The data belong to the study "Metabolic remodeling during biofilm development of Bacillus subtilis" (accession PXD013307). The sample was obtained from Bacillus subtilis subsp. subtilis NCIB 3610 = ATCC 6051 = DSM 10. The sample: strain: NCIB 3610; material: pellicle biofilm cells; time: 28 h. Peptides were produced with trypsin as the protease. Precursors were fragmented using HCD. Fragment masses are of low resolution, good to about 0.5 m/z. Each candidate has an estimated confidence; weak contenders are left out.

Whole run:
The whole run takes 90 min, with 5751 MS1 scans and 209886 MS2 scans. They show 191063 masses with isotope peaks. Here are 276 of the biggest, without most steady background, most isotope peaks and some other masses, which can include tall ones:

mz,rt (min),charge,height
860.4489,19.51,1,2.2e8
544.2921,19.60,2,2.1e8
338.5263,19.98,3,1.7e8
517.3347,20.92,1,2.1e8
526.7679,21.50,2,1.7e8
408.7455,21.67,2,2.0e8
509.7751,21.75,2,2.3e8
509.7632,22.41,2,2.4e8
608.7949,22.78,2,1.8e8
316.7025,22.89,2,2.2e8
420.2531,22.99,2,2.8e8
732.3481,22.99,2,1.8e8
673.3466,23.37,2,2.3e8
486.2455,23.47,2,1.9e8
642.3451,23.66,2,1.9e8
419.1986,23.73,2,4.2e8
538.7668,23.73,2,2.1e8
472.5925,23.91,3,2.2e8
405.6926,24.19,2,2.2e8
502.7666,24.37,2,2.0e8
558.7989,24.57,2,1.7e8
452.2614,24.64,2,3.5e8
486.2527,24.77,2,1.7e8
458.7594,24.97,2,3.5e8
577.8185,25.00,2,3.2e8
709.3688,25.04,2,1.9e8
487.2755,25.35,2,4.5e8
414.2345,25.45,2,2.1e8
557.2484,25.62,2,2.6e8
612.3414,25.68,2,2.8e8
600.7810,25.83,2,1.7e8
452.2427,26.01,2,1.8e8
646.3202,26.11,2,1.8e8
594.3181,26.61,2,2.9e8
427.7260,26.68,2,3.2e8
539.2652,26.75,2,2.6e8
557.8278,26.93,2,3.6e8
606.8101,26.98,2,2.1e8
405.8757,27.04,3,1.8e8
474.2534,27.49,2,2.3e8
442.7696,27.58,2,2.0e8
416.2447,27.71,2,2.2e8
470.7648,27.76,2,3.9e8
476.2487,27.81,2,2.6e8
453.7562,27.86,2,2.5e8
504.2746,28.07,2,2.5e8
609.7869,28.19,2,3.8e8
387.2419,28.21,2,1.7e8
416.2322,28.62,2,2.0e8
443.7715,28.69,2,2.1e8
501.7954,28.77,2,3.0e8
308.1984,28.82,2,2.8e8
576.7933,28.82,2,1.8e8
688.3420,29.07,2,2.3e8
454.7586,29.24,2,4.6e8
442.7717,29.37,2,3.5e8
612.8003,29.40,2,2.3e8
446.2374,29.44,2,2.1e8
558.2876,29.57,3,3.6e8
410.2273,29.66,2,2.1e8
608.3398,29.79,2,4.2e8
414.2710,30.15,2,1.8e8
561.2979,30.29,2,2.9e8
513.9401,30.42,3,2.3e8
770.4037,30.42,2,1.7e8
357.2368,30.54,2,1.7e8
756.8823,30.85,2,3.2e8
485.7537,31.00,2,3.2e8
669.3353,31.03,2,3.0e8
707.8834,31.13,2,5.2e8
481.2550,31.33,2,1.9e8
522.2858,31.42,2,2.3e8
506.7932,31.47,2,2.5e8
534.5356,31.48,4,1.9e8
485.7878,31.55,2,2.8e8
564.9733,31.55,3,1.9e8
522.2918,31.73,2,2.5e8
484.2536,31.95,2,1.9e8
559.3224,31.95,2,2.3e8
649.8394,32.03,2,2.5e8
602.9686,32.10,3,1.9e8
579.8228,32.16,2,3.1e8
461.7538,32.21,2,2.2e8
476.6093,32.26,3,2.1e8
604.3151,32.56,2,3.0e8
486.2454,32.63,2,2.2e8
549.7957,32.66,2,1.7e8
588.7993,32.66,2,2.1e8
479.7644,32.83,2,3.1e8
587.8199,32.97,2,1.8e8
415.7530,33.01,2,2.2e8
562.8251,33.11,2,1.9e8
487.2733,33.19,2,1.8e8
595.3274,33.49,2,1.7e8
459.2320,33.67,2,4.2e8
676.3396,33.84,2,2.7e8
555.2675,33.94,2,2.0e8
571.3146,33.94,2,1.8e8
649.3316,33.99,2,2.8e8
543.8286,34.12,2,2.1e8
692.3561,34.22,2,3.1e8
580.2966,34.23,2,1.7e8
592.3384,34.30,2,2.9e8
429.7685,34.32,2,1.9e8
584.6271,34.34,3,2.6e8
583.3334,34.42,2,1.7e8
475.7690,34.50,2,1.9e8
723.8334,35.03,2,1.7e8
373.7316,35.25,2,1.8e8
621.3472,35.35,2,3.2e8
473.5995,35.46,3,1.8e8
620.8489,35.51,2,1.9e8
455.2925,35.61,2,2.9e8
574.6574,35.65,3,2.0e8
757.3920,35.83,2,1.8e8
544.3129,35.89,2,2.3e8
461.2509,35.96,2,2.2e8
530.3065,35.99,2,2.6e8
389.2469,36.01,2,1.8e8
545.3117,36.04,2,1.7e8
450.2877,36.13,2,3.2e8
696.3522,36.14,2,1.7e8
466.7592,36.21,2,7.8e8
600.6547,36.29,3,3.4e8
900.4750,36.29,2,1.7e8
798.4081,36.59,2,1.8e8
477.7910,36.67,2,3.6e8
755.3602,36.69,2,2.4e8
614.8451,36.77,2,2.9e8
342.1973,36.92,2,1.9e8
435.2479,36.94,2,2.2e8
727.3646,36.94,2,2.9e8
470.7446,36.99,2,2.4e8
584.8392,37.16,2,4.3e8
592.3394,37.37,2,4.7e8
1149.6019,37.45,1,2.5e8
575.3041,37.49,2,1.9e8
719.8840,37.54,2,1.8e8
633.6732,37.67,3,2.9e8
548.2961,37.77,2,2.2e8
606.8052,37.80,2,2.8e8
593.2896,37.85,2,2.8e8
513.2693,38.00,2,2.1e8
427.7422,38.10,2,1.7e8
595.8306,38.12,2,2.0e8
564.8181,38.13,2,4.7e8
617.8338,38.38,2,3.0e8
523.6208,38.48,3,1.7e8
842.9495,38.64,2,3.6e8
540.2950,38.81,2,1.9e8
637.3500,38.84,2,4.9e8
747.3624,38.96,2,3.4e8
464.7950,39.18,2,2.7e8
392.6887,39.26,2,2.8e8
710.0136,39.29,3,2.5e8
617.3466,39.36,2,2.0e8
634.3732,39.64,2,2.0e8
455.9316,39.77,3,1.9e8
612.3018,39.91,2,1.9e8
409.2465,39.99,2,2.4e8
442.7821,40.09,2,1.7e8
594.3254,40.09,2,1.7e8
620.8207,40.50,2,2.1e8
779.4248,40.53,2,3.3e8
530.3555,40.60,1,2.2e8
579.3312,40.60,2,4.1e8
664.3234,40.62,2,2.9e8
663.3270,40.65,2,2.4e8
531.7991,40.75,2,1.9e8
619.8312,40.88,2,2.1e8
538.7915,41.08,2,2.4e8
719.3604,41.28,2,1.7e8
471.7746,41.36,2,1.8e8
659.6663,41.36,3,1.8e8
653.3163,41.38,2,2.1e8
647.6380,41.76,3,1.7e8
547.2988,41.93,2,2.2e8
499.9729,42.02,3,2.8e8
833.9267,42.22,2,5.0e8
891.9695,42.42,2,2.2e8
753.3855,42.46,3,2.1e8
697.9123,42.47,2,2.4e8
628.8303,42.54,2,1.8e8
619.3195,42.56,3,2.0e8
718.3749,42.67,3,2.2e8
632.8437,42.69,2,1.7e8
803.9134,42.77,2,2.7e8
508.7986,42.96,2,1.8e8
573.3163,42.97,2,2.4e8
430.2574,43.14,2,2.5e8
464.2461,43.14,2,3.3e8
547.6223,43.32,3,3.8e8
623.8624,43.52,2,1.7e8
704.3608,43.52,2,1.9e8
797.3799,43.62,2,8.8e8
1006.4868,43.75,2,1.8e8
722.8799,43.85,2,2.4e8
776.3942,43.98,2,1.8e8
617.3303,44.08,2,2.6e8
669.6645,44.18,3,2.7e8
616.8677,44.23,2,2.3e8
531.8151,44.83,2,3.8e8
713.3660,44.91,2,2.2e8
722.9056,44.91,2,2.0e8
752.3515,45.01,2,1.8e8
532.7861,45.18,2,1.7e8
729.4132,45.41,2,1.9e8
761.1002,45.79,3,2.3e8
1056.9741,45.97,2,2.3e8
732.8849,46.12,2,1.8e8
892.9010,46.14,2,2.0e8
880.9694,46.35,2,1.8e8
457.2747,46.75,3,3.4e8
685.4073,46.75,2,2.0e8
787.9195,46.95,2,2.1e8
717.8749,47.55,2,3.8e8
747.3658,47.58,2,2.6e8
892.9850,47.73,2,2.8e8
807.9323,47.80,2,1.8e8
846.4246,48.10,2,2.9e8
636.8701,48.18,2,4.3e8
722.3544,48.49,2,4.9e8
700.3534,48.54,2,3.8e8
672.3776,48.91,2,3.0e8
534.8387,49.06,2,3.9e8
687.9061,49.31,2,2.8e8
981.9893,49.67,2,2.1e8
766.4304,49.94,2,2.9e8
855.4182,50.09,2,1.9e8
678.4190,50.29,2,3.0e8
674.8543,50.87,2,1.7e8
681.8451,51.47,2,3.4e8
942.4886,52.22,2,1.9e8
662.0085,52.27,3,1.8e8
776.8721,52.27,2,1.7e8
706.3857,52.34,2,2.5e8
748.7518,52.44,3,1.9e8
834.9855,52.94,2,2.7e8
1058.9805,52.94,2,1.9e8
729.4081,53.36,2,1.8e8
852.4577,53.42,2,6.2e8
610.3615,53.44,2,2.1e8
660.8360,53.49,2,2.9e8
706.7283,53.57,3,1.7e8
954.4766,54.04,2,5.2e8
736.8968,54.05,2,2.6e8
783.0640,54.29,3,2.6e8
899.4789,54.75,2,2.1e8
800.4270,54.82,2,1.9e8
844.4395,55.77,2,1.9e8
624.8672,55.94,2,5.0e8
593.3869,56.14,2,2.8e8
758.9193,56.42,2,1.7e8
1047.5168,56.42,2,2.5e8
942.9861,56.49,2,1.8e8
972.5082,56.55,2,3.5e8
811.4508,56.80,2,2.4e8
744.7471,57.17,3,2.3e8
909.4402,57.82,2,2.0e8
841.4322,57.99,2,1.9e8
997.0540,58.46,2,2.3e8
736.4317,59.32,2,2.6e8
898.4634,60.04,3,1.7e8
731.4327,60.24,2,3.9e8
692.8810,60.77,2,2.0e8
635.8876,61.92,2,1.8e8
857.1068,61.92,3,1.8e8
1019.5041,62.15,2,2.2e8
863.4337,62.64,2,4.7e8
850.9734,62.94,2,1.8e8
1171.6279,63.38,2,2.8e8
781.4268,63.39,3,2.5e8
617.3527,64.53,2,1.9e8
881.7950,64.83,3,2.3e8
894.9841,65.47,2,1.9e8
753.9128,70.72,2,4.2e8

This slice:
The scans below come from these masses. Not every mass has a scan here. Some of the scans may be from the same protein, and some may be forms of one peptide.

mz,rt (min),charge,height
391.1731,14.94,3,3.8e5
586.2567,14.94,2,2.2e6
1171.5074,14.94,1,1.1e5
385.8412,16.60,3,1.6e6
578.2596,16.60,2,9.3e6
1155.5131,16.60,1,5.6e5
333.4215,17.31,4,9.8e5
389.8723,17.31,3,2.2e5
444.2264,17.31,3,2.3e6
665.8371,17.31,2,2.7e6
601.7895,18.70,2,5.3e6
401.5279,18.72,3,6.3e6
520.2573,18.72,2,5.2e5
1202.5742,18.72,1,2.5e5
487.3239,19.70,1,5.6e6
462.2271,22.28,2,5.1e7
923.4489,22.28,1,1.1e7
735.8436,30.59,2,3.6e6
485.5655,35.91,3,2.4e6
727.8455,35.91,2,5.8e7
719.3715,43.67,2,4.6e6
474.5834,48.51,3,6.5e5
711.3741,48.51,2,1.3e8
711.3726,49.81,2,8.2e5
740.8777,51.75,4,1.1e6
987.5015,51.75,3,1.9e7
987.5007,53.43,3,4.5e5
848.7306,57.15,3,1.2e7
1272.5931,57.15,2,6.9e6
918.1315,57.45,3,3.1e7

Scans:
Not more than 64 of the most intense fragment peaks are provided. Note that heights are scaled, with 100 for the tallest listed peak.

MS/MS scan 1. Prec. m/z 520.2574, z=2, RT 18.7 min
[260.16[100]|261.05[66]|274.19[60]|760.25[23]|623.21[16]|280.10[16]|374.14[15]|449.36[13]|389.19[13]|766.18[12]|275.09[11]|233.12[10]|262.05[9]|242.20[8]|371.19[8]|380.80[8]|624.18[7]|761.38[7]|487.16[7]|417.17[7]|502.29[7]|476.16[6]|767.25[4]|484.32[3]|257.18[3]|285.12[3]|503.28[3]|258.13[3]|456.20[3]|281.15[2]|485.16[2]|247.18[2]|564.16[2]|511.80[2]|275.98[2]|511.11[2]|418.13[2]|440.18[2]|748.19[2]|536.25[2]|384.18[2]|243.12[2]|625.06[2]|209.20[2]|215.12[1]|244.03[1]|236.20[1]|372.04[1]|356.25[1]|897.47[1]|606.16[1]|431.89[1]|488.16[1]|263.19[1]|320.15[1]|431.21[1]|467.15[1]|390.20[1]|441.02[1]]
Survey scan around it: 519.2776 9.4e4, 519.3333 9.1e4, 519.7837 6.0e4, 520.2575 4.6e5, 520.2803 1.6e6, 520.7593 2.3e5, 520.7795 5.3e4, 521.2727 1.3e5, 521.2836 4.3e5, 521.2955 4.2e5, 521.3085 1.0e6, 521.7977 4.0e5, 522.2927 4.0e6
Assignment: AAHHFSDVR (prob. 99%)
Source protein: Uncharacterized methyltransferase YcgJ (ycgJ, O31474)
Peak labels:
y2	274.19
y3	389.19
y4	476.16
y5	623.21
y6	760.25
y6^2+	380.80
y7^2+	449.36
b3	280.10
b4	417.17
b5	564.16
b7	766.18
y2-NH3	257.18
y3-H2O	371.19
y3-H2O M+1	372.04
y3 M+1	390.20
b4 M+1	418.13
y5 M+1	624.18
y6 M+1	761.38
b7 M+1	767.25

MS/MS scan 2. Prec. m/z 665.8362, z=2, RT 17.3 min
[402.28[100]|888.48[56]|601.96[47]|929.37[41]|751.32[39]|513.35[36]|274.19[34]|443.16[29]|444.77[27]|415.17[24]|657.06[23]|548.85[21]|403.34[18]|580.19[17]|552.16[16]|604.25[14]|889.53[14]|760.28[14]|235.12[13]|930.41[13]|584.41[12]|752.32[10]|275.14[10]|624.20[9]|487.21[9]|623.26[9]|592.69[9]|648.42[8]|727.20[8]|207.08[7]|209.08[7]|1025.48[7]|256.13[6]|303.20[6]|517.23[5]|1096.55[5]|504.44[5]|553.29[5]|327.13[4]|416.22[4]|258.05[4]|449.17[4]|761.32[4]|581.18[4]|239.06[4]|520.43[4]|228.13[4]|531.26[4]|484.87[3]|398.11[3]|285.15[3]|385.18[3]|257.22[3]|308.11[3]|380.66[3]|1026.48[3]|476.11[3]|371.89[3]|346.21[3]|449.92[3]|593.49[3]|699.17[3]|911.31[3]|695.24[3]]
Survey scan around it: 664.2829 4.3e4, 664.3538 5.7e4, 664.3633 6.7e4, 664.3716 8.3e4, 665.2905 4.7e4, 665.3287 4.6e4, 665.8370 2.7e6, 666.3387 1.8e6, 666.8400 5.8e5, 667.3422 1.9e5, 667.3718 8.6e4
Assignment: YAAHHFSDVRK (prob. 99%)
Source protein: Uncharacterized methyltransferase YcgJ (ycgJ, O31474)
Peak labels:
y2	303.20
y3	402.28
y4	517.23
y5	604.25
y6	751.32
y7	888.48
y7^2+	444.77
y8	1025.48
y8^2+	513.35
y9	1096.55
y9^2+	548.85
y10^2+	584.41
b2	235.12
b4	443.16
b5	580.19
b6	727.20
b8	929.37
y2-H2O	285.15
y3-NH3	385.18
b8-H2O	911.31
a2	207.08
a4	415.17
prec-H2O^2+	657.06
y3 M+1	403.34
b5 M+1	581.18
y6 M+1	752.32
y7 M+1	889.53
b8 M+1	930.41
y8 M+1	1026.48

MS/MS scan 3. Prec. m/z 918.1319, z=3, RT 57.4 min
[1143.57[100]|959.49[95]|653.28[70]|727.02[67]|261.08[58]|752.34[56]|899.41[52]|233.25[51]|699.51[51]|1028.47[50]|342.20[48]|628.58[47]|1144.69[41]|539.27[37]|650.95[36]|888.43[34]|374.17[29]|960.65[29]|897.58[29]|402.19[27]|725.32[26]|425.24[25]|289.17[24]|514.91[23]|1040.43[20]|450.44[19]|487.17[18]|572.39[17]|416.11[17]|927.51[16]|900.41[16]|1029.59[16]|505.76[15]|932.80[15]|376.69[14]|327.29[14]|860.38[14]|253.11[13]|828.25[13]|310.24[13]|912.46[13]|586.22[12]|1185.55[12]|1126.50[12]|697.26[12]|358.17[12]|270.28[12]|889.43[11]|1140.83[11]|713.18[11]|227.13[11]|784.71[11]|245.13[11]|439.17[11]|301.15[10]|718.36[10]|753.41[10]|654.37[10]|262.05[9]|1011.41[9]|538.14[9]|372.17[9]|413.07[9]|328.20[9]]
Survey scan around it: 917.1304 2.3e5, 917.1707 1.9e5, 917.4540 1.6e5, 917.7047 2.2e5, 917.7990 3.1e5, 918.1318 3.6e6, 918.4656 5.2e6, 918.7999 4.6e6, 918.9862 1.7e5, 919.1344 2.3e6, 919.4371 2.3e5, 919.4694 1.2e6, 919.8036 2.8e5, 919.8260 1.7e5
Assignment: FLLVDHYAPEDPVLDEFVNHLNR (prob. 99%)
Source protein: Uncharacterized methyltransferase YcgJ (ycgJ, O31474)
Peak labels:
y2	289.17
y3	402.19
y4	539.27
y4^2+	270.28
y5	653.28
y5^2+	327.29
y6	752.34
y6^2+	376.69
y7	899.41
y8	1028.47
y8^2+	514.91
y9	1143.57
y9^2+	572.39
y12^2+	727.02
y15^2+	897.58
y16^2+	932.80
y19^2+	1140.83
b2	261.08
b3	374.17
b6	725.32
b7	888.43
b8	959.49
b10	1185.55
b11^2+	650.95
b12^2+	699.51
b16^2+	927.51
y8-NH3	1011.41
y9-NH3	1126.50
a2	233.25
y13^2+ or b20^3+	784.71
a7 or b22^3+	860.38
y5 M+1	654.37
y6 M+1	753.41
b7 M+1	889.43
y7 M+1	900.41
b8 M+1	960.65
y8 M+1	1029.59
y9 M+1	1144.69

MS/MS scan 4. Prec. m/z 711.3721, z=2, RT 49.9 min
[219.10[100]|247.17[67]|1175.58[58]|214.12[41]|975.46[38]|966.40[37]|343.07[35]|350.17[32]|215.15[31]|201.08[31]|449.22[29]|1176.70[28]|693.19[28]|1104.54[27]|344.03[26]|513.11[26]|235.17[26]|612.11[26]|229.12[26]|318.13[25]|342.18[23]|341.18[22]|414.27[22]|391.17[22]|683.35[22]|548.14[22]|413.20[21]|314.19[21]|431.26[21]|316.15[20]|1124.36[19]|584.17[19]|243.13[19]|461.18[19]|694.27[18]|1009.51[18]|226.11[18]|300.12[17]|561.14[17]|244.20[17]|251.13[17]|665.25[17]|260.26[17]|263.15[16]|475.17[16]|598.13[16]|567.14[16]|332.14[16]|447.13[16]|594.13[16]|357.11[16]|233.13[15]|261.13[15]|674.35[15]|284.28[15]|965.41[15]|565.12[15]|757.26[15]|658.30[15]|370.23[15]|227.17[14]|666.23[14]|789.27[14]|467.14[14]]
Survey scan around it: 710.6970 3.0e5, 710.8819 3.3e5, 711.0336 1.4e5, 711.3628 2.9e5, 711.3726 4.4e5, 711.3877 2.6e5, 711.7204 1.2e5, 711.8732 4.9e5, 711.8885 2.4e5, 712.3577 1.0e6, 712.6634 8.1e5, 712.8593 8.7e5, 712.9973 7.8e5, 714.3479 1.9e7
Assignment: VFAEGEDLGLMIK (prob. 99%)
Source protein: Uncharacterized methyltransferase YcgJ (ycgJ, O31474)
Peak labels:
y2	260.26
y3	391.17
y6	674.35
y9	975.46
y10	1104.54
y11	1175.58
b2	247.17
b3	318.13
b4	447.13
y2-NH3	243.13
b2-H2O	229.12
b3-H2O	300.12
a2	219.10
y11 M+1	1176.70

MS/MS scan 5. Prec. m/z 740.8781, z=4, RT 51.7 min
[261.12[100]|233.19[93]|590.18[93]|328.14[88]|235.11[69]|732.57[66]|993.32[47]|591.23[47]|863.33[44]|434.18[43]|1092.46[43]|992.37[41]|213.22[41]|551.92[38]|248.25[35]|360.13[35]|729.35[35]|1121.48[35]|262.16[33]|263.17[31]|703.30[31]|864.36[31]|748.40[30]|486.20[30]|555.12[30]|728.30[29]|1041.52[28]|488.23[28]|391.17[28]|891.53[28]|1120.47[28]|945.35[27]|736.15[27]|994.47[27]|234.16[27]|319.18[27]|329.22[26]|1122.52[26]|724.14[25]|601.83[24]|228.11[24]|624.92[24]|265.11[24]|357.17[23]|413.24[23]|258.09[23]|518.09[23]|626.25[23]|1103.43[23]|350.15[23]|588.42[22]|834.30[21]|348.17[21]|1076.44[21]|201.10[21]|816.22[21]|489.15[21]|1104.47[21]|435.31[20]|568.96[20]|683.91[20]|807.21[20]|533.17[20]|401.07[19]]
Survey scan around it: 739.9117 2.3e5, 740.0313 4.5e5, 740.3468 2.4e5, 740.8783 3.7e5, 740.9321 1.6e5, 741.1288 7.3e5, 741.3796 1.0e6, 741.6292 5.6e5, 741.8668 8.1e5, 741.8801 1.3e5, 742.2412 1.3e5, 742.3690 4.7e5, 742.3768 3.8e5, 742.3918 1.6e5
Assignment: VLDIGAGAGHTALAFSPYVQEC[+57.0215]IGVDATK (prob. 99%)
Source protein: Uncharacterized methyltransferase YcgJ (ycgJ, O31474)
Peak labels:
y2	248.25
y3	319.18
y4	434.18
y5	533.17
y6	590.18
y7	703.30
y8	863.33
y9	992.37
y10	1120.47
b2	213.22
b3	328.14
b7	626.25
b10	891.53
y10-NH3	1103.43
a4	413.24
y6 M+1	591.23
y8 M+1	864.36

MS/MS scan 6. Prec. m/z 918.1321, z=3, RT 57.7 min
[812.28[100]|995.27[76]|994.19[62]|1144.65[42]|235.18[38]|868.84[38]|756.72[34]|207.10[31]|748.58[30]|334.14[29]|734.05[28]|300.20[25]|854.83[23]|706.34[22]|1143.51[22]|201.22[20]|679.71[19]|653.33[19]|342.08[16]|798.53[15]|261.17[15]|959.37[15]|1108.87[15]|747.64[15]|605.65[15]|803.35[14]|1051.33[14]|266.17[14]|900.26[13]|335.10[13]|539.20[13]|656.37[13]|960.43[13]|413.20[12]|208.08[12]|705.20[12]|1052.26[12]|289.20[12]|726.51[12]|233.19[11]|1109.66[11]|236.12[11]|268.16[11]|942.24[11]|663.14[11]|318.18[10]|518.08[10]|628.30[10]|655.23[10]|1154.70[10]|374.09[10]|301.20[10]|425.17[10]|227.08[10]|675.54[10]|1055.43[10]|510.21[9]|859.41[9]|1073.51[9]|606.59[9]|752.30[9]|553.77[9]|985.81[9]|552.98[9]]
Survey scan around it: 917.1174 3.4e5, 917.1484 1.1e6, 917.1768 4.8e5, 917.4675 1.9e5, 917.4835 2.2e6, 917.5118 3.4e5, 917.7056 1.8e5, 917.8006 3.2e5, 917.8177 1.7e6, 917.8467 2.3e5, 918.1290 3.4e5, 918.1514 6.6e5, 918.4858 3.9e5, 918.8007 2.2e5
Same precursor as scan 3 and at about the same time. Recurring here: that scan's b2, b3, b8, y2, y4, y5, y6 and y9.
Assignment: FLLVDHYAPEDPVLDEFVNHLNR (prob. 90%)
Source protein: Uncharacterized methyltransferase YcgJ (ycgJ, O31474)
Peak labels:
y2	289.20
y4	539.20
y5	653.33
y6	752.30
y9	1143.51
b2	261.17
b3	374.09
b8	959.37
a2	233.19

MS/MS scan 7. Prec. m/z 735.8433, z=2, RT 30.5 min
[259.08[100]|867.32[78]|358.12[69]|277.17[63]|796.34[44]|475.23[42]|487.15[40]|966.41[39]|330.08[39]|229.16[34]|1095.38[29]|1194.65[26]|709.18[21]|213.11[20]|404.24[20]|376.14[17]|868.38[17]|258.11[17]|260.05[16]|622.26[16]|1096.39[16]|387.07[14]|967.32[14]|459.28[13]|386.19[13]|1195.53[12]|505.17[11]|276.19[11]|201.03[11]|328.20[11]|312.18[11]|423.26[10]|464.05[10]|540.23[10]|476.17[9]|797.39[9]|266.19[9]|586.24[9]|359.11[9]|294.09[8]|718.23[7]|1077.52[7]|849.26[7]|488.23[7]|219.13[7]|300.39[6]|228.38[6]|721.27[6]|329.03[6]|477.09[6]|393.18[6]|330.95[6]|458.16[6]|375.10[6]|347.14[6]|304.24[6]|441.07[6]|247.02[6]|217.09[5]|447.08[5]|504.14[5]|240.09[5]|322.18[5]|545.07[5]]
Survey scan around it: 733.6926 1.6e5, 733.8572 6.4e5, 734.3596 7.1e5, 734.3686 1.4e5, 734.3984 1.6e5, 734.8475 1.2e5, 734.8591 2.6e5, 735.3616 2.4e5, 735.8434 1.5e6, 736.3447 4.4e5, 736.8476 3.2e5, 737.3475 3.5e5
Assignment: EM[+15.9949]VEVASSFAQEK (prob. 99%)
Source protein: Uncharacterized methyltransferase YcgJ (ycgJ, O31474)
Peak labels:
y2	276.19
y3	404.24
y4	475.23
y5	622.26
y6	709.18
y7	796.34
y8	867.32
y9	966.41
y10	1095.38
y11	1194.65
b2	277.17
b3	376.14
b4	505.17
y2-H2O	258.11
y3-H2O	386.19
y3-NH3	387.07
y4-NH3	458.16
y10-H2O	1077.52
b2-H2O	259.08
b3-H2O	358.12
b4-H2O	487.15
b5-H2O	586.24
b3-H2O M+1	359.11
y4 M+1	476.17
b4-H2O M+1	488.23
y7 M+1	797.39
y8 M+1	868.38
y9 M+1	967.32
y10 M+1	1096.39

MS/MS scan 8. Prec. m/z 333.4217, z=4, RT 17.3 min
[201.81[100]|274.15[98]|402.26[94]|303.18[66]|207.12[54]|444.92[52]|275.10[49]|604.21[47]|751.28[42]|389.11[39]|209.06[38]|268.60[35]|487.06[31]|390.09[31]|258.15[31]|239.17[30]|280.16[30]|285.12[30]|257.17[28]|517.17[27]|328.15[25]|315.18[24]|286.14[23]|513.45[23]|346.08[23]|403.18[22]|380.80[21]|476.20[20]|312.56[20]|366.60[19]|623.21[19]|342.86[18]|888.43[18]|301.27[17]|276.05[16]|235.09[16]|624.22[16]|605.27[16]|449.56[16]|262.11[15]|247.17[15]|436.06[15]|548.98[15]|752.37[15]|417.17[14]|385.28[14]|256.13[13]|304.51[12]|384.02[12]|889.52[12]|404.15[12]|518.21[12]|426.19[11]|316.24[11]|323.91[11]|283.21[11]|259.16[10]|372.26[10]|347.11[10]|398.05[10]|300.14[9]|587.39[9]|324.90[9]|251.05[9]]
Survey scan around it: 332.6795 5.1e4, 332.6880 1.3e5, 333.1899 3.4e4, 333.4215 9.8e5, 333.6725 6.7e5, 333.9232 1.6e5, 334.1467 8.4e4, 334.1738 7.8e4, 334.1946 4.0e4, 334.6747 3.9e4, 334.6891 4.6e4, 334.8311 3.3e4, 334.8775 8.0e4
Same neutral mass as scan 2, in a different charge state and at about the same time. Shared peaks include scan 2's y3, y4, y5, y6, y7, y7^2+, y8^2+ and y9^2+.
Assignment: YAAHHFSDVRK (prob. 99%)
Source protein: Uncharacterized methyltransferase YcgJ (ycgJ, O31474)
Peak labels:
y2	303.18
y3	402.26
y4	517.17
y5	604.21
y6	751.28
y7	888.43
y7^2+	444.92
y8^2+	513.45
y9^2+	548.98
b2	235.09
y2-H2O	285.12
a2	207.12
y3 M+1	403.18
y4 M+1	518.21
y5 M+1	605.27
y6 M+1	752.37
y7 M+1	889.52

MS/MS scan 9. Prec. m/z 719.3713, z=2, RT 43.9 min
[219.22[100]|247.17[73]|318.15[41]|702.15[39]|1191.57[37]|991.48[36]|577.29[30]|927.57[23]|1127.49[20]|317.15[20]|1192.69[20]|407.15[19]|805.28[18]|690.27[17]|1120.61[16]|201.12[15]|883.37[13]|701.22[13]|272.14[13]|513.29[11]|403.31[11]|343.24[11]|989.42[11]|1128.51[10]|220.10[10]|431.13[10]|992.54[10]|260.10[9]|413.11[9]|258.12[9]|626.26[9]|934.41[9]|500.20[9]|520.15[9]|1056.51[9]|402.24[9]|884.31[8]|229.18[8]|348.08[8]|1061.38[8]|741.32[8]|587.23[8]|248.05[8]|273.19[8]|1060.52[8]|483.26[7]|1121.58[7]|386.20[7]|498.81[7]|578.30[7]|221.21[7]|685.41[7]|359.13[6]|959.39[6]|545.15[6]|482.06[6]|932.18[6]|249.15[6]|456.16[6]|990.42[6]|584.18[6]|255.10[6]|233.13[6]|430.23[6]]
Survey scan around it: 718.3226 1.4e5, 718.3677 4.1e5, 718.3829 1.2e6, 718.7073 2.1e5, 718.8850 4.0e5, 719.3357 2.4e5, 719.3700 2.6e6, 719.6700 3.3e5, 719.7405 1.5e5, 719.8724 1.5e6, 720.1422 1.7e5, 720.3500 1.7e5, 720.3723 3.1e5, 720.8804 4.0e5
Against scan 4, this peptide measures about 16.00 Da heavier. The peaks in common include scan 4's b2, b3 and y2. Moved by the same mass: that scan's y3 to 407.15, y6 to 690.27, y9 to 991.48, y10 to 1120.61, y11 to 1191.57.
Assignment: VFAEGEDLGLM[+15.9949]IK (prob. 99%)
Source protein: Uncharacterized methyltransferase YcgJ (ycgJ, O31474)
Peak labels:
y2	260.10
y3	407.15
y4	520.15
y5	577.29
y6	690.27
y7	805.28
y7^2+	403.31
y8	934.41
y9	991.48
y10	1120.61
y11	1191.57
b2	247.17
b3	318.15
b2-H2O	229.18
a2	219.22
y5 M+1	578.30
y9 M+1	992.54
y10 M+1	1121.58
y11 M+1	1192.69

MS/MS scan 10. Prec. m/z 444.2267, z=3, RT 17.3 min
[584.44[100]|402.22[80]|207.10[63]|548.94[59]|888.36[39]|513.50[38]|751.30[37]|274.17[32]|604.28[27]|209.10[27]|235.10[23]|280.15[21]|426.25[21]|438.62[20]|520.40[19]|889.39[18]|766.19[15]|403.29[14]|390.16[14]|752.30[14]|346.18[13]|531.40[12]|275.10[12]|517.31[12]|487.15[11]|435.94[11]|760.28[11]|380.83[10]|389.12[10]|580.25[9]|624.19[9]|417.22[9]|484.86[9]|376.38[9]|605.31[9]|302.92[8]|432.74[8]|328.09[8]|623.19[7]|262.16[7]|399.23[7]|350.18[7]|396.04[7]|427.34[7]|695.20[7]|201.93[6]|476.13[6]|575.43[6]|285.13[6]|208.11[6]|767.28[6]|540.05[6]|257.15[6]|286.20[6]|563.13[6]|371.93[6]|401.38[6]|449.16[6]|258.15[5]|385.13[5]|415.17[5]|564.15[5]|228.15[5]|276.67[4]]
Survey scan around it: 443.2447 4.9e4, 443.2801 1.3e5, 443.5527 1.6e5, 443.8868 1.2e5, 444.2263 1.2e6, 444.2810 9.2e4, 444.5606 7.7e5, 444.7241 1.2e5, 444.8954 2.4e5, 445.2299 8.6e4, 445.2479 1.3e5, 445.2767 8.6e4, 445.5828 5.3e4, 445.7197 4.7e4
The same neutral mass as scan 2, in a different charge state and at about the same time. The peaks in common include that scan's y3, y4, y5, y6, y7, y8^2+, y9^2+ and y10^2+.
Assignment: YAAHHFSDVRK (prob. 99%)
Source protein: Uncharacterized methyltransferase YcgJ (ycgJ, O31474)
Peak labels:
y3	402.22
y4	517.31
y5	604.28
y5^2+	302.92
y6	751.30
y6^2+	376.38
y7	888.36
y8^2+	513.50
y9^2+	548.94
y10^2+	584.44
b2	235.10
b5	580.25
y2-H2O	285.13
a2	207.10
a4	415.17
y3 M+1	403.29
y5 M+1	605.31
y6 M+1	752.30
y7 M+1	889.39

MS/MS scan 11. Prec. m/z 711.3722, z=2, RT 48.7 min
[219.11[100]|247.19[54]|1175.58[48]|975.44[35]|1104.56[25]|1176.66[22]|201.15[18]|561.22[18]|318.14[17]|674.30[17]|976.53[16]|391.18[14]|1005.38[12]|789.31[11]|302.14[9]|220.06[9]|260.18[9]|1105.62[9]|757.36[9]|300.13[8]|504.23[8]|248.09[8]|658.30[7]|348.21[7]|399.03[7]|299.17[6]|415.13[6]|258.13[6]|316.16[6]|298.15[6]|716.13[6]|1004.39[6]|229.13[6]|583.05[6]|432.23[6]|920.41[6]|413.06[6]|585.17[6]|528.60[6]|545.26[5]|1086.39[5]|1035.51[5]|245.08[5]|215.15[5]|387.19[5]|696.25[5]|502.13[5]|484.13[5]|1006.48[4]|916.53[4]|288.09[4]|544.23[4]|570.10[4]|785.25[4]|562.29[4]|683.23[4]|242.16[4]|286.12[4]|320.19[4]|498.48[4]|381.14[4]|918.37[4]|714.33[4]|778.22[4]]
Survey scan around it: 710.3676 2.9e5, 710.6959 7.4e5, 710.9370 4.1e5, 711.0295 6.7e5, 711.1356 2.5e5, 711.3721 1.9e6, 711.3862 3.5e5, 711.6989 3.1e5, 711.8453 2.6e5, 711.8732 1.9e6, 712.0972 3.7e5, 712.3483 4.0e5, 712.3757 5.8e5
The same precursor as scan 4. Recurring here: that scan's b2, b3, y2, y3, y6, y9, y10 and y11.
Assignment: VFAEGEDLGLMIK (prob. 99%)
Source protein: Uncharacterized methyltransferase YcgJ (ycgJ, O31474)
Peak labels:
y2	260.18
y3	391.18
y5	561.22
y6	674.30
y7	789.31
y9	975.44
y10	1104.56
y11	1175.58
b2	247.19
b3	318.14
y2-H2O	242.16
b2-H2O	229.13
b3-H2O	300.13
a2	219.11
y5 M+1	562.29
y9 M+1	976.53
y10 M+1	1105.62
y11 M+1	1176.66

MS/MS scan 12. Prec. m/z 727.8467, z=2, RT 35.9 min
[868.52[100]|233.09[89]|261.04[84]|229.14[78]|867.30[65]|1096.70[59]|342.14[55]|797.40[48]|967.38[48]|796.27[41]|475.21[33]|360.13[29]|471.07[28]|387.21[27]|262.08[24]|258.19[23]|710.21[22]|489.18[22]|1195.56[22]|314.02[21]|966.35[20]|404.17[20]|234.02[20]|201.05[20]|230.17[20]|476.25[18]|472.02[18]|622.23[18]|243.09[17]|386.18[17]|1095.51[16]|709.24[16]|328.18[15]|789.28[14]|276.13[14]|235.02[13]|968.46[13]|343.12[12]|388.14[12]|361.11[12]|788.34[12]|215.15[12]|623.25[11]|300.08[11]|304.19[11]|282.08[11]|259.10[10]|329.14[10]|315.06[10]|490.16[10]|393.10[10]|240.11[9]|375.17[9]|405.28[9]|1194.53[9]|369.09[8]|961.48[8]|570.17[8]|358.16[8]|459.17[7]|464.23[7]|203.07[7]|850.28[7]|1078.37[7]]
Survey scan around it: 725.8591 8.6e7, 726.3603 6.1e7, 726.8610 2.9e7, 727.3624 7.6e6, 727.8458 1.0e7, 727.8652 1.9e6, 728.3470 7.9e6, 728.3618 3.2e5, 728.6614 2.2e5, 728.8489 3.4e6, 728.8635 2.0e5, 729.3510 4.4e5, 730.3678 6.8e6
Compared with scan 7, the neutral mass is about 15.99 Da lighter. The peaks in common include scan 7's y4, y5, y6, y7, y8, y9, y10 and y11. Moved by the same mass: scan 7's b2 to 261.04, b3 to 360.13, b4 to 489.18.
Assignment: EMVEVASSFAQEK (prob. 99%)
Source protein: Uncharacterized methyltransferase YcgJ (ycgJ, O31474)
Peak labels:
y2	276.13
y3	404.17
y4	475.21
y5	622.23
y6	709.24
y7	796.27
y8	867.30
y9	966.35
y10	1095.51
y11	1194.53
b2	261.04
b3	360.13
b4	489.18
y3-H2O	386.18
y8-NH3	850.28
y10-NH3	1078.37
b2-H2O	243.09
b3-H2O	342.14
b4-H2O	471.07
b5-H2O	570.17
a2	233.09

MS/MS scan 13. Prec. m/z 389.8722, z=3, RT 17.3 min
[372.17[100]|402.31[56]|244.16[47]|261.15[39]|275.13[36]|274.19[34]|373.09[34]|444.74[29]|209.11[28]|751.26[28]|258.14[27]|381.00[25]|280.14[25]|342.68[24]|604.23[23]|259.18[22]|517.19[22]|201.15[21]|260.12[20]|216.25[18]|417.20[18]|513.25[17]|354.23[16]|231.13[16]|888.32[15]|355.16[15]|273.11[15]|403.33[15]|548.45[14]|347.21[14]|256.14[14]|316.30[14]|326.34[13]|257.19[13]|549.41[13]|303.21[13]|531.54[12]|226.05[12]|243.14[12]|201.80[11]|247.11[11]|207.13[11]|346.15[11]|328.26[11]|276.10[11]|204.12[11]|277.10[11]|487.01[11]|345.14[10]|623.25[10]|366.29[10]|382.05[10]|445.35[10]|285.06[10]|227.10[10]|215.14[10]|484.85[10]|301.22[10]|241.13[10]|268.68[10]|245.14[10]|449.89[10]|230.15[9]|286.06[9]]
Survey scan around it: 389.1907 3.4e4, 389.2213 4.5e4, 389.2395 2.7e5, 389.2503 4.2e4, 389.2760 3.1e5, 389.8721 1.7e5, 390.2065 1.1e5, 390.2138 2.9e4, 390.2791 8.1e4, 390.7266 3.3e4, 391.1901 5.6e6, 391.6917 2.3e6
Relative to scan 1, this peptide measures about 128.09 Da heavier. Recurring here: scan 1's b3 and b4. Moved by the same mass: that scan's y2 to 402.31 (y3 here), y3 to 517.19 (y4 here), y4 to 604.23 (y5 here), y5 to 751.26 (y6 here), y6 to 888.32 (y7 here).
Assignment: AAHHFSDVRK (prob. 99%)
Source protein: Uncharacterized methyltransferase YcgJ (ycgJ, O31474)
Peak labels:
y2	303.21
y3	402.31
y4	517.19
y5	604.23
y6	751.26
y7	888.32
y7^2+	444.74
y8^2+	513.25
b3	280.14
b4	417.20
b4^2+	209.11
b6^2+	326.34
y2-H2O	285.06
y3 M+1	403.33

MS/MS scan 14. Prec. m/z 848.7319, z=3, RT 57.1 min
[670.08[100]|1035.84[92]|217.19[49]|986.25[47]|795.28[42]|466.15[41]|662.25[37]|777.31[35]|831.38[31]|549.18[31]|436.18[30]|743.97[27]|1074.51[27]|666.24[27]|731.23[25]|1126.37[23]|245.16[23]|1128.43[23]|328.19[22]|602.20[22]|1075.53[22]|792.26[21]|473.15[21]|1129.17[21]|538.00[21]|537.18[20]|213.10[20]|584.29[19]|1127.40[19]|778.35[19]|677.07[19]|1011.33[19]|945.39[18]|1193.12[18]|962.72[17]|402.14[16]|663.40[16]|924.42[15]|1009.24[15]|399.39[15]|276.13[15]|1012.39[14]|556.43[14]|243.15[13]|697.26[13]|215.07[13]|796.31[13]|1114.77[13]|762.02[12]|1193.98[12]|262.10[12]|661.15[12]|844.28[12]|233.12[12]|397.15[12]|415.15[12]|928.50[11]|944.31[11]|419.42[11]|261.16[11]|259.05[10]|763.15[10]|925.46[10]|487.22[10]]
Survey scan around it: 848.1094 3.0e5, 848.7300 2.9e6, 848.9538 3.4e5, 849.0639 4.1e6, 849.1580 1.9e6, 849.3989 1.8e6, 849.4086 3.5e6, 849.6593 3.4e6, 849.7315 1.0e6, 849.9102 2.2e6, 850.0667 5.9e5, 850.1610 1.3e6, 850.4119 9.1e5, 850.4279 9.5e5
Assignment: FQQGTAESLPFPDDSFDIITC[+57.0215]R (prob. 99%)
Source protein: Uncharacterized methyltransferase YcgJ (ycgJ, O31474)
Peak labels:
y3	436.18
y4	549.18
y5	662.25
y6	777.31
y7	924.42
y8	1011.33
y9	1126.37
y11^2+	670.08
y13^2+	792.26
b2	276.13
b2-NH3	259.05
b9-NH3	945.39
y5 M+1	663.40
y6 M+1	778.35
y7 M+1	925.46
y8 M+1	1012.39
y9 M+1	1127.40

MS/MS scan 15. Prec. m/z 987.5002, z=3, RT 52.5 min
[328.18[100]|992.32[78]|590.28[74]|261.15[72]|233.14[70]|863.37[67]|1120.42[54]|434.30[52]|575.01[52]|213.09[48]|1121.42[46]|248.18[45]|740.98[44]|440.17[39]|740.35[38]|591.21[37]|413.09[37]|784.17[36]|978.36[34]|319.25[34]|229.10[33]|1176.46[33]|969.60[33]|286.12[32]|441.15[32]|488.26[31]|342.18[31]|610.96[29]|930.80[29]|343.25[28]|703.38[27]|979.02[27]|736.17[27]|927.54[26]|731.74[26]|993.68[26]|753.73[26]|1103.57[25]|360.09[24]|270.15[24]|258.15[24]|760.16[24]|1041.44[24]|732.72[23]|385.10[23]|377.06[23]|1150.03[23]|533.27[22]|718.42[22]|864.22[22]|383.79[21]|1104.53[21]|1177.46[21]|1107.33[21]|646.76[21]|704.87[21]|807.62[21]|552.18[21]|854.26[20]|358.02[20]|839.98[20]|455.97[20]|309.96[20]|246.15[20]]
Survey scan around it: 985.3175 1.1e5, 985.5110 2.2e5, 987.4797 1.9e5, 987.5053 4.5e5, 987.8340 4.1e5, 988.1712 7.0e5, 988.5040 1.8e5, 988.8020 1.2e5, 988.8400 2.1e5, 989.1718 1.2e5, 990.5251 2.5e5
The same neutral mass as scan 5, at another charge. Recurring here: scan 5's y3, y4, y5, y6, y7, y8, y9 and y10.
Assignment: VLDIGAGAGHTALAFSPYVQEC[+57.0215]IGVDATK (prob. 99%)
Source protein: Uncharacterized methyltransferase YcgJ (ycgJ, O31474)
Peak labels:
y2	248.18
y3	319.25
y4	434.30
y5	533.27
y6	590.28
y7	703.38
y8	863.37
y9	992.32
y10	1120.42
y13^2+	740.35
y14^2+	784.17
b2	213.09
b3	328.18
b13	1176.46
y6 M+1	591.21
y8 M+1	864.22
y10 M+1	1121.42
b13 M+1	1177.46

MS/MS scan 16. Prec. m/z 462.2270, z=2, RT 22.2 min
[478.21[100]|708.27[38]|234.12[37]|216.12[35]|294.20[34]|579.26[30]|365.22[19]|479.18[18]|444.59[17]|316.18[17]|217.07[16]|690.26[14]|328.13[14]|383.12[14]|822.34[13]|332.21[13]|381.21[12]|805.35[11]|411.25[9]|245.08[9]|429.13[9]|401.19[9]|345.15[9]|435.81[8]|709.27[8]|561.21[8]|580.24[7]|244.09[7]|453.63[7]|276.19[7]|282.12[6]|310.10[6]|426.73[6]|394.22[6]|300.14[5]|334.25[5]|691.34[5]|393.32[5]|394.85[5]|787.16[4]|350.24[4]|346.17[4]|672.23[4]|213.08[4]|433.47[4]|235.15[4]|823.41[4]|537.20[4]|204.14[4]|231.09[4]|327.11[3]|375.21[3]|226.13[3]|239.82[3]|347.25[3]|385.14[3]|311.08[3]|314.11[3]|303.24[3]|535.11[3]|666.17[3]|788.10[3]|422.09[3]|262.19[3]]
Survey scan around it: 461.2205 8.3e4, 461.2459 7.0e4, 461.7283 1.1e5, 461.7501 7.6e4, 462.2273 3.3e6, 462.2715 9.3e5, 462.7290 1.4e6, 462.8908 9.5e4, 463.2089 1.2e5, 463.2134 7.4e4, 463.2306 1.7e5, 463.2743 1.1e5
Assignment: TNETPFSK (prob. 99%)
Source protein: Uncharacterized methyltransferase YcgJ (ycgJ, O31474)
Peak labels:
y2	234.12
y3	381.21
y4	478.21
y5	579.26
y6	708.27
y7	822.34
b2	216.12
b3	345.15
b6	690.26
y5-H2O	561.21
y7-NH3	805.35
b3-H2O	327.11
b3-NH3	328.13
b4-NH3	429.13
b6-H2O	672.23
y4 M+1	479.18
y5 M+1	580.24
y6 M+1	709.27
y7 M+1	823.41

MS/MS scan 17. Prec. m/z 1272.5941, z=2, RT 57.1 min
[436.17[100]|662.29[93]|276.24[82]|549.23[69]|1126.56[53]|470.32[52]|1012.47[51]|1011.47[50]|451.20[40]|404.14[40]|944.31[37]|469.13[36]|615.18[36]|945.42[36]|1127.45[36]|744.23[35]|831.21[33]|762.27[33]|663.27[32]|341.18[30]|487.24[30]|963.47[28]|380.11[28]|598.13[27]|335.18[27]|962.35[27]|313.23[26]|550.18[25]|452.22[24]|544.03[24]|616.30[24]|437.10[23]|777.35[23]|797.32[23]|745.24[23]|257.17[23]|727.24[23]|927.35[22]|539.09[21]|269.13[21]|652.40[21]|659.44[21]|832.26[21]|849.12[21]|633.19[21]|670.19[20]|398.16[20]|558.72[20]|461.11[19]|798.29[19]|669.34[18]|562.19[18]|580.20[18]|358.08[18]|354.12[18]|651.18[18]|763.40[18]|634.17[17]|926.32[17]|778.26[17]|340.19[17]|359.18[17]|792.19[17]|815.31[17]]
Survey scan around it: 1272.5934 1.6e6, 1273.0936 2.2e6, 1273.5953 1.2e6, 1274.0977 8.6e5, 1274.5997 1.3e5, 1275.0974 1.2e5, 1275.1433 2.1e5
The same neutral mass as scan 14, at another charge and at about the same time. Recurring here: scan 14's b2, y3, y4, y5, y6, y8 and y9.
Assignment: FQQGTAESLPFPDDSFDIITC[+57.0215]R (prob. 99%)
Source protein: Uncharacterized methyltransferase YcgJ (ycgJ, O31474)
Peak labels:
y2	335.18
y3	436.17
y4	549.23
y5	662.29
y6	777.35
y8	1011.47
y9	1126.56
b2	276.24
b3	404.14
b4	461.11
b5	562.19
b6	633.19
b7	762.27
b9	962.35
b6-H2O	615.18
b7-H2O	744.23
b8-H2O	831.21
b9-H2O	944.31
y3 M+1	437.10
y4 M+1	550.18
y5 M+1	663.27
b7 M+1	763.40
y9 M+1	1127.45

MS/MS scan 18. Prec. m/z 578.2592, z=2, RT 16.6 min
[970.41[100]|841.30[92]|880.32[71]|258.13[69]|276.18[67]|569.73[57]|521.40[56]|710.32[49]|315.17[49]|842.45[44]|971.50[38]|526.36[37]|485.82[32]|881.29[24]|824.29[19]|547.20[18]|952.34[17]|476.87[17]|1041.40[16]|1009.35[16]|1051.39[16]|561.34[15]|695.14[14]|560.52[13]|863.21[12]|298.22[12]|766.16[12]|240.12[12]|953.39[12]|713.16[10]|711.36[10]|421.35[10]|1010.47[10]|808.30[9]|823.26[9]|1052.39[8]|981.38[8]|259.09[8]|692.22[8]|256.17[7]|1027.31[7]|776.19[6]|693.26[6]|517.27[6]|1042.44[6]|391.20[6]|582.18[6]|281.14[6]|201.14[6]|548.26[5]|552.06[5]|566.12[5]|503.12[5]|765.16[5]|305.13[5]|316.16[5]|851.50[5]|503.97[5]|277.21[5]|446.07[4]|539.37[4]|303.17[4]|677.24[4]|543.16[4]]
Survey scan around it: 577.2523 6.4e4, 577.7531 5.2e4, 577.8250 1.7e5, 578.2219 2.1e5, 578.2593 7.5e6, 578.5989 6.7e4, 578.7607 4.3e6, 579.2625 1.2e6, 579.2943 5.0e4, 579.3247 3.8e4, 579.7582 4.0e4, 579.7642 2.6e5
Assignment: NAEMYRDEK (prob. 99%)
Source protein: Uncharacterized methyltransferase YcgJ (ycgJ, O31474)
Peak labels:
y2	276.18
y3	391.20
y4	547.20
y5	710.32
y6	841.30
y6^2+	421.35
y7	970.41
y7^2+	485.82
y8	1041.40
y8^2+	521.40
b3	315.17
b4	446.07
b6	765.16
b7	880.32
b8	1009.35
y2-H2O	258.13
y5-H2O	692.22
y6-H2O	823.26
y6-NH3	824.29
y7-H2O	952.34
y7-H2O^2+	476.87
b7-NH3	863.21
a8	981.38
y4 M+1	548.26
y5 M+1	711.36
y6 M+1	842.45
b7 M+1	881.29
y7 M+1	971.50
b8 M+1	1010.47
y8 M+1	1042.44

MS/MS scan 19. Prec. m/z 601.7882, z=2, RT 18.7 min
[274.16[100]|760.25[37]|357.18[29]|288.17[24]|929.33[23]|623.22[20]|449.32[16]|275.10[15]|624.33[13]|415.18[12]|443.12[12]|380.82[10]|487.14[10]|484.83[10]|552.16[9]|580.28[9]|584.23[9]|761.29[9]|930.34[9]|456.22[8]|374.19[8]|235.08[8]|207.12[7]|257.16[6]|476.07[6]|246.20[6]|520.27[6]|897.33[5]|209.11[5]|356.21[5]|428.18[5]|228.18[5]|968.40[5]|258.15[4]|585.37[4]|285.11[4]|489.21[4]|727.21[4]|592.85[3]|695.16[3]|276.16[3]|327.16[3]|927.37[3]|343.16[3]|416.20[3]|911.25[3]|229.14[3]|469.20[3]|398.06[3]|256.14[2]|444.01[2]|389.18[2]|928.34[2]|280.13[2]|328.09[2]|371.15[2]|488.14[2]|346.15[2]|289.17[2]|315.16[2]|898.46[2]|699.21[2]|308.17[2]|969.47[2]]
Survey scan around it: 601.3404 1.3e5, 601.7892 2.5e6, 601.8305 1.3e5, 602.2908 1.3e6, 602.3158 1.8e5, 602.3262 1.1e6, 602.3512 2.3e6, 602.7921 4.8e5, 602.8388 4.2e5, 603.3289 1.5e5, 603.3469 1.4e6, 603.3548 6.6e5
Against scan 8, the neutral mass is about 128.10 Da lighter. Shared peaks include scan 8's b2. Moved by the same mass, divided by the ion's charge: that scan's y3 to 274.16 (y2 here), y4 to 389.18 (y3 here), y6 to 623.22 (y5 here), y7 to 760.25 (y6 here), y7^2+ to 380.82 (y6^2+ here).
Assignment: YAAHHFSDVR (prob. 99%)
Source protein: Uncharacterized methyltransferase YcgJ (ycgJ, O31474)
Peak labels:
y2	274.16
y3	389.18
y5	623.22
y6	760.25
y6^2+	380.82
y7	897.33
y7^2+	449.32
y8	968.40
y8^2+	484.83
y9^2+	520.27
b2	235.08
b4	443.12
b5	580.28
b6	727.21
b8	929.33
y2-H2O	256.14
y2-NH3	257.16
y3-H2O	371.15
b3-H2O	288.17
b8-H2O	911.25
a2	207.12
a4	415.18
a5	552.16
prec-H2O^2+	592.85
b4 M+1	444.01
y6 M+1	761.29
y7 M+1	898.46
b8 M+1	930.34
y8 M+1	969.47

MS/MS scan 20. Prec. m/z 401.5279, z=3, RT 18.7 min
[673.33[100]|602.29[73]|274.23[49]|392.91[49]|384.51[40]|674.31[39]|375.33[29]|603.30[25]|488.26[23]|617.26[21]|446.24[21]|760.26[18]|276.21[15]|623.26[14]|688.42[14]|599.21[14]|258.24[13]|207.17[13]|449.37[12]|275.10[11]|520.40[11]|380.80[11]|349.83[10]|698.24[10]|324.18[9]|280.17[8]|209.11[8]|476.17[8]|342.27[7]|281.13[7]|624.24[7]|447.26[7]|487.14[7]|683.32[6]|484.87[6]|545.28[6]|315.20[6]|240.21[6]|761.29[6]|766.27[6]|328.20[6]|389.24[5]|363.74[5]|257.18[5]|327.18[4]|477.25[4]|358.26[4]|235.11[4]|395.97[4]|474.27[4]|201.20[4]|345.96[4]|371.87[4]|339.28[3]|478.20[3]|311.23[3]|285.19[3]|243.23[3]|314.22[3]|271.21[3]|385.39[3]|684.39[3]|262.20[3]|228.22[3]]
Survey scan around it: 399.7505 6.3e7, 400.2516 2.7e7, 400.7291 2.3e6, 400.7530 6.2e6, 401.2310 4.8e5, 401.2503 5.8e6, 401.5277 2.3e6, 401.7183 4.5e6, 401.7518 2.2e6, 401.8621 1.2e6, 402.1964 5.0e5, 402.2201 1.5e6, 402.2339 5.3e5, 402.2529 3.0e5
Same neutral mass as scan 19, in a different charge state and at about the same time. The peaks in common include that scan's y2, y3, y5, y6, y6^2+, y7^2+, y8^2+ and y9^2+.
Assignment: YAAHHFSDVR (prob. 90%)
Source protein: Uncharacterized methyltransferase YcgJ (ycgJ, O31474)
Peak labels:
y2	274.23
y3	389.24
y4	476.17
y5	623.26
y6	760.26
y6^2+	380.80
y7^2+	449.37
y8^2+	484.87
y9^2+	520.40
b2	235.11
a2	207.17
y5 M+1	624.24
y6 M+1	761.29

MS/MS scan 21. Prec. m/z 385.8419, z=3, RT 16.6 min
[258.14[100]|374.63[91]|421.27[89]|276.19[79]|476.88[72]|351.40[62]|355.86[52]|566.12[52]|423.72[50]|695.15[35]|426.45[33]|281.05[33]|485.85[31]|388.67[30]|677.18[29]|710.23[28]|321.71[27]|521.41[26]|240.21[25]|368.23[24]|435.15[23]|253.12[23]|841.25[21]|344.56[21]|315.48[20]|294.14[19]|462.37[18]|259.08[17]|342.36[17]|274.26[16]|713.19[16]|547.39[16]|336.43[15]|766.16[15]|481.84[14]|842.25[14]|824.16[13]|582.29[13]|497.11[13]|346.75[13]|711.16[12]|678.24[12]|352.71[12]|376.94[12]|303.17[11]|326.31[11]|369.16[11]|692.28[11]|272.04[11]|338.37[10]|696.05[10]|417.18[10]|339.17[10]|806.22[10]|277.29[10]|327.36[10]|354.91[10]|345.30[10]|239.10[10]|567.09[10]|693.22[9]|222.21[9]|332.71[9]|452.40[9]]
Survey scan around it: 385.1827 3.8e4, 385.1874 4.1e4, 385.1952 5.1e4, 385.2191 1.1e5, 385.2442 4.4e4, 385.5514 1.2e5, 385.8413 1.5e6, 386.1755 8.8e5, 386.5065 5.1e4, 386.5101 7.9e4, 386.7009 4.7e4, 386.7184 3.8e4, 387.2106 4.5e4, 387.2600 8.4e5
The same neutral mass as scan 18, in a different charge state and at about the same time. The peaks in common include scan 18's y2, y4, y5, y6, y6^2+, y7^2+ and y8^2+.
Assignment: NAEMYRDEK (prob. 99%)
Source protein: Uncharacterized methyltransferase YcgJ (ycgJ, O31474)
Peak labels:
y2	276.19
y4	547.39
y4^2+	274.26
y5	710.23
y5^2+	355.86
y6	841.25
y6^2+	421.27
y7^2+	485.85
y8^2+	521.41
y5 M+1	711.16
y6 M+1	842.25

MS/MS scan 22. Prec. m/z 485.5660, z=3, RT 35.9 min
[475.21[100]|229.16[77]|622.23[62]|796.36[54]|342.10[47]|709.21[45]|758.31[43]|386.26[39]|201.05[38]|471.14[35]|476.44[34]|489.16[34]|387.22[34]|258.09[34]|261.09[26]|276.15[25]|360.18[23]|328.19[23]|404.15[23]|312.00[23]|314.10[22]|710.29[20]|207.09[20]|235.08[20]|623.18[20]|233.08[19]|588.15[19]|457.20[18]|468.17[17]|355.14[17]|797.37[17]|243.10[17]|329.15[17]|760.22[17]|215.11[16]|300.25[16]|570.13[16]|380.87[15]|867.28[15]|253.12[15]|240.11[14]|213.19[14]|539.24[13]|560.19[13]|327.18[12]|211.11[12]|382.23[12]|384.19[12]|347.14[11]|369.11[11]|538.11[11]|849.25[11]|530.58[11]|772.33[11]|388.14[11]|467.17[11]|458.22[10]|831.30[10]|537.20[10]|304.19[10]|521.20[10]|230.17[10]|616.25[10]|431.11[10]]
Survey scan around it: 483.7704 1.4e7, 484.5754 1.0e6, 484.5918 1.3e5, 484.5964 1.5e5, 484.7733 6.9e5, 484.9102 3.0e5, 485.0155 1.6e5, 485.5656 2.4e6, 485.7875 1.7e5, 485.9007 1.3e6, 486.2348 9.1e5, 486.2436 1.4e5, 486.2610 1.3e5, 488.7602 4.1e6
Same neutral mass as scan 12, in a different charge state and at about the same time. Shared peaks include scan 12's b3, b4, y2, y3, y4, y5, y6 and y7.
Assignment: EMVEVASSFAQEK (prob. 99%)
Source protein: Uncharacterized methyltransferase YcgJ (ycgJ, O31474)
Peak labels:
y2	276.15
y3	404.15
y4	475.21
y5	622.23
y6	709.21
y6^2+	355.14
y7	796.36
b2	261.09
b3	360.18
b4	489.16
b5	588.15
y4-H2O	457.20
b3-H2O	342.10
b4-H2O	471.14
a2	233.08
y5 M+1	623.18
y6 M+1	710.29
y7 M+1	797.37

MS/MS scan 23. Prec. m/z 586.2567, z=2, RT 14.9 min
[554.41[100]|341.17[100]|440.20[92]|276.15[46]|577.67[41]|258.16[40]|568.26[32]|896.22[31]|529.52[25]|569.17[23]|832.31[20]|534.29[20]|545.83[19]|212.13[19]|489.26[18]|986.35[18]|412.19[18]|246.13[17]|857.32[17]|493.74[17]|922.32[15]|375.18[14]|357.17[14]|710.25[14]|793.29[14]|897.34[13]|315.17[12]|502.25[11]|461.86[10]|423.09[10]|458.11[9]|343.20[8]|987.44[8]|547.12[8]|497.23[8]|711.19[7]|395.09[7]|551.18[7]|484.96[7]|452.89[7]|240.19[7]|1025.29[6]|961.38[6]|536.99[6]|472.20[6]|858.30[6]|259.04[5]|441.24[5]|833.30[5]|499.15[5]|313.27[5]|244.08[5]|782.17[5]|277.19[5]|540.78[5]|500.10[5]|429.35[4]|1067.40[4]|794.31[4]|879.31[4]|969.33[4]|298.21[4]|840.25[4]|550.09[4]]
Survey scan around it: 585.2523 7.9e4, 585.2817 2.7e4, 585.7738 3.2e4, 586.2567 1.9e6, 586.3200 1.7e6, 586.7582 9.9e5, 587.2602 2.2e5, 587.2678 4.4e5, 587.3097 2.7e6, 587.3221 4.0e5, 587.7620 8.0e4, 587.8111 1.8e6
Compared with scan 21, this peptide measures about 15.99 Da heavier. The peaks in common include that scan's y2, y4 and y5. Moved by the same mass, divided by the ion's charge: scan 21's y6 to 857.32, y7^2+ to 493.74, y8^2+ to 529.52.
Assignment: NAEM[+15.9949]YRDEK (prob. 99%)
Source protein: Uncharacterized methyltransferase YcgJ (ycgJ, O31474)
Peak labels:
y2	276.15
y4	547.12
y5	710.25
y6	857.32
y7	986.35
y7^2+	493.74
y8^2+	529.52
b3	315.17
b7	896.22
b8	1025.29
y6-NH3	840.25
y7-NH3	969.33
b7-NH3	879.31
prec-H2O^2+	577.67
y5 M+1	711.19
y6 M+1	858.30
b7 M+1	897.34
y7 M+1	987.44

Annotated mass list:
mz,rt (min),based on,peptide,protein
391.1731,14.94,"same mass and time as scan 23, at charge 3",NAEM[+15.9949]YRDEK,ycgJ
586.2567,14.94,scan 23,NAEM[+15.9949]YRDEK,ycgJ
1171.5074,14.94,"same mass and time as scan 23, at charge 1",NAEM[+15.9949]YRDEK,ycgJ
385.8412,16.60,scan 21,NAEMYRDEK,ycgJ
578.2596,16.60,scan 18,NAEMYRDEK,ycgJ
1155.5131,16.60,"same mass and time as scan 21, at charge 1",NAEMYRDEK,ycgJ
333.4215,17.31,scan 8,YAAHHFSDVRK,ycgJ
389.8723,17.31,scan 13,AAHHFSDVRK,ycgJ
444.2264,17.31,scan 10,YAAHHFSDVRK,ycgJ
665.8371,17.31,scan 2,YAAHHFSDVRK,ycgJ
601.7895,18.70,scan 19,YAAHHFSDVR,ycgJ
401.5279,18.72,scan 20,YAAHHFSDVR,ycgJ
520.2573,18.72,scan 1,AAHHFSDVR,ycgJ
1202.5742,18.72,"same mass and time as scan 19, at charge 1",YAAHHFSDVR,ycgJ
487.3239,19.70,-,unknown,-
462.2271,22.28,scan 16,TNETPFSK,ycgJ
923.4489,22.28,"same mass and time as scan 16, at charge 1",TNETPFSK,ycgJ
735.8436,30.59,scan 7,EM[+15.9949]VEVASSFAQEK,ycgJ
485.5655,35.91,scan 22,EMVEVASSFAQEK,ycgJ
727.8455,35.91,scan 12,EMVEVASSFAQEK,ycgJ
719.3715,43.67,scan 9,VFAEGEDLGLM[+15.9949]IK,ycgJ
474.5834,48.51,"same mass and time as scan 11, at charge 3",VFAEGEDLGLMIK,ycgJ
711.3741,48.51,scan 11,VFAEGEDLGLMIK,ycgJ
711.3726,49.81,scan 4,VFAEGEDLGLMIK,ycgJ
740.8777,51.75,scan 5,VLDIGAGAGHTALAFSPYVQEC[+57.0215]IGVDATK,ycgJ
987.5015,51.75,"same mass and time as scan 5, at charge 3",VLDIGAGAGHTALAFSPYVQEC[+57.0215]IGVDATK,ycgJ
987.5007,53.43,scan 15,VLDIGAGAGHTALAFSPYVQEC[+57.0215]IGVDATK,ycgJ
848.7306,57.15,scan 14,FQQGTAESLPFPDDSFDIITC[+57.0215]R,ycgJ
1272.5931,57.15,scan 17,FQQGTAESLPFPDDSFDIITC[+57.0215]R,ycgJ
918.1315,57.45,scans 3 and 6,FLLVDHYAPEDPVLDEFVNHLNR,ycgJ

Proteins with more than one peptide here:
- Scans 1, 2, 3, 4, 5, 6, 7, 8, 9, 10, 11, 12, 13, 14, 15, 16, 17, 18, 19, 20, 21, 22 and 23: 11 peptides of Uncharacterized methyltransferase YcgJ (ycgJ, O31474). These scans cover residues 2-31, 41-82, 89-121 and 136-158 of its 253 residues.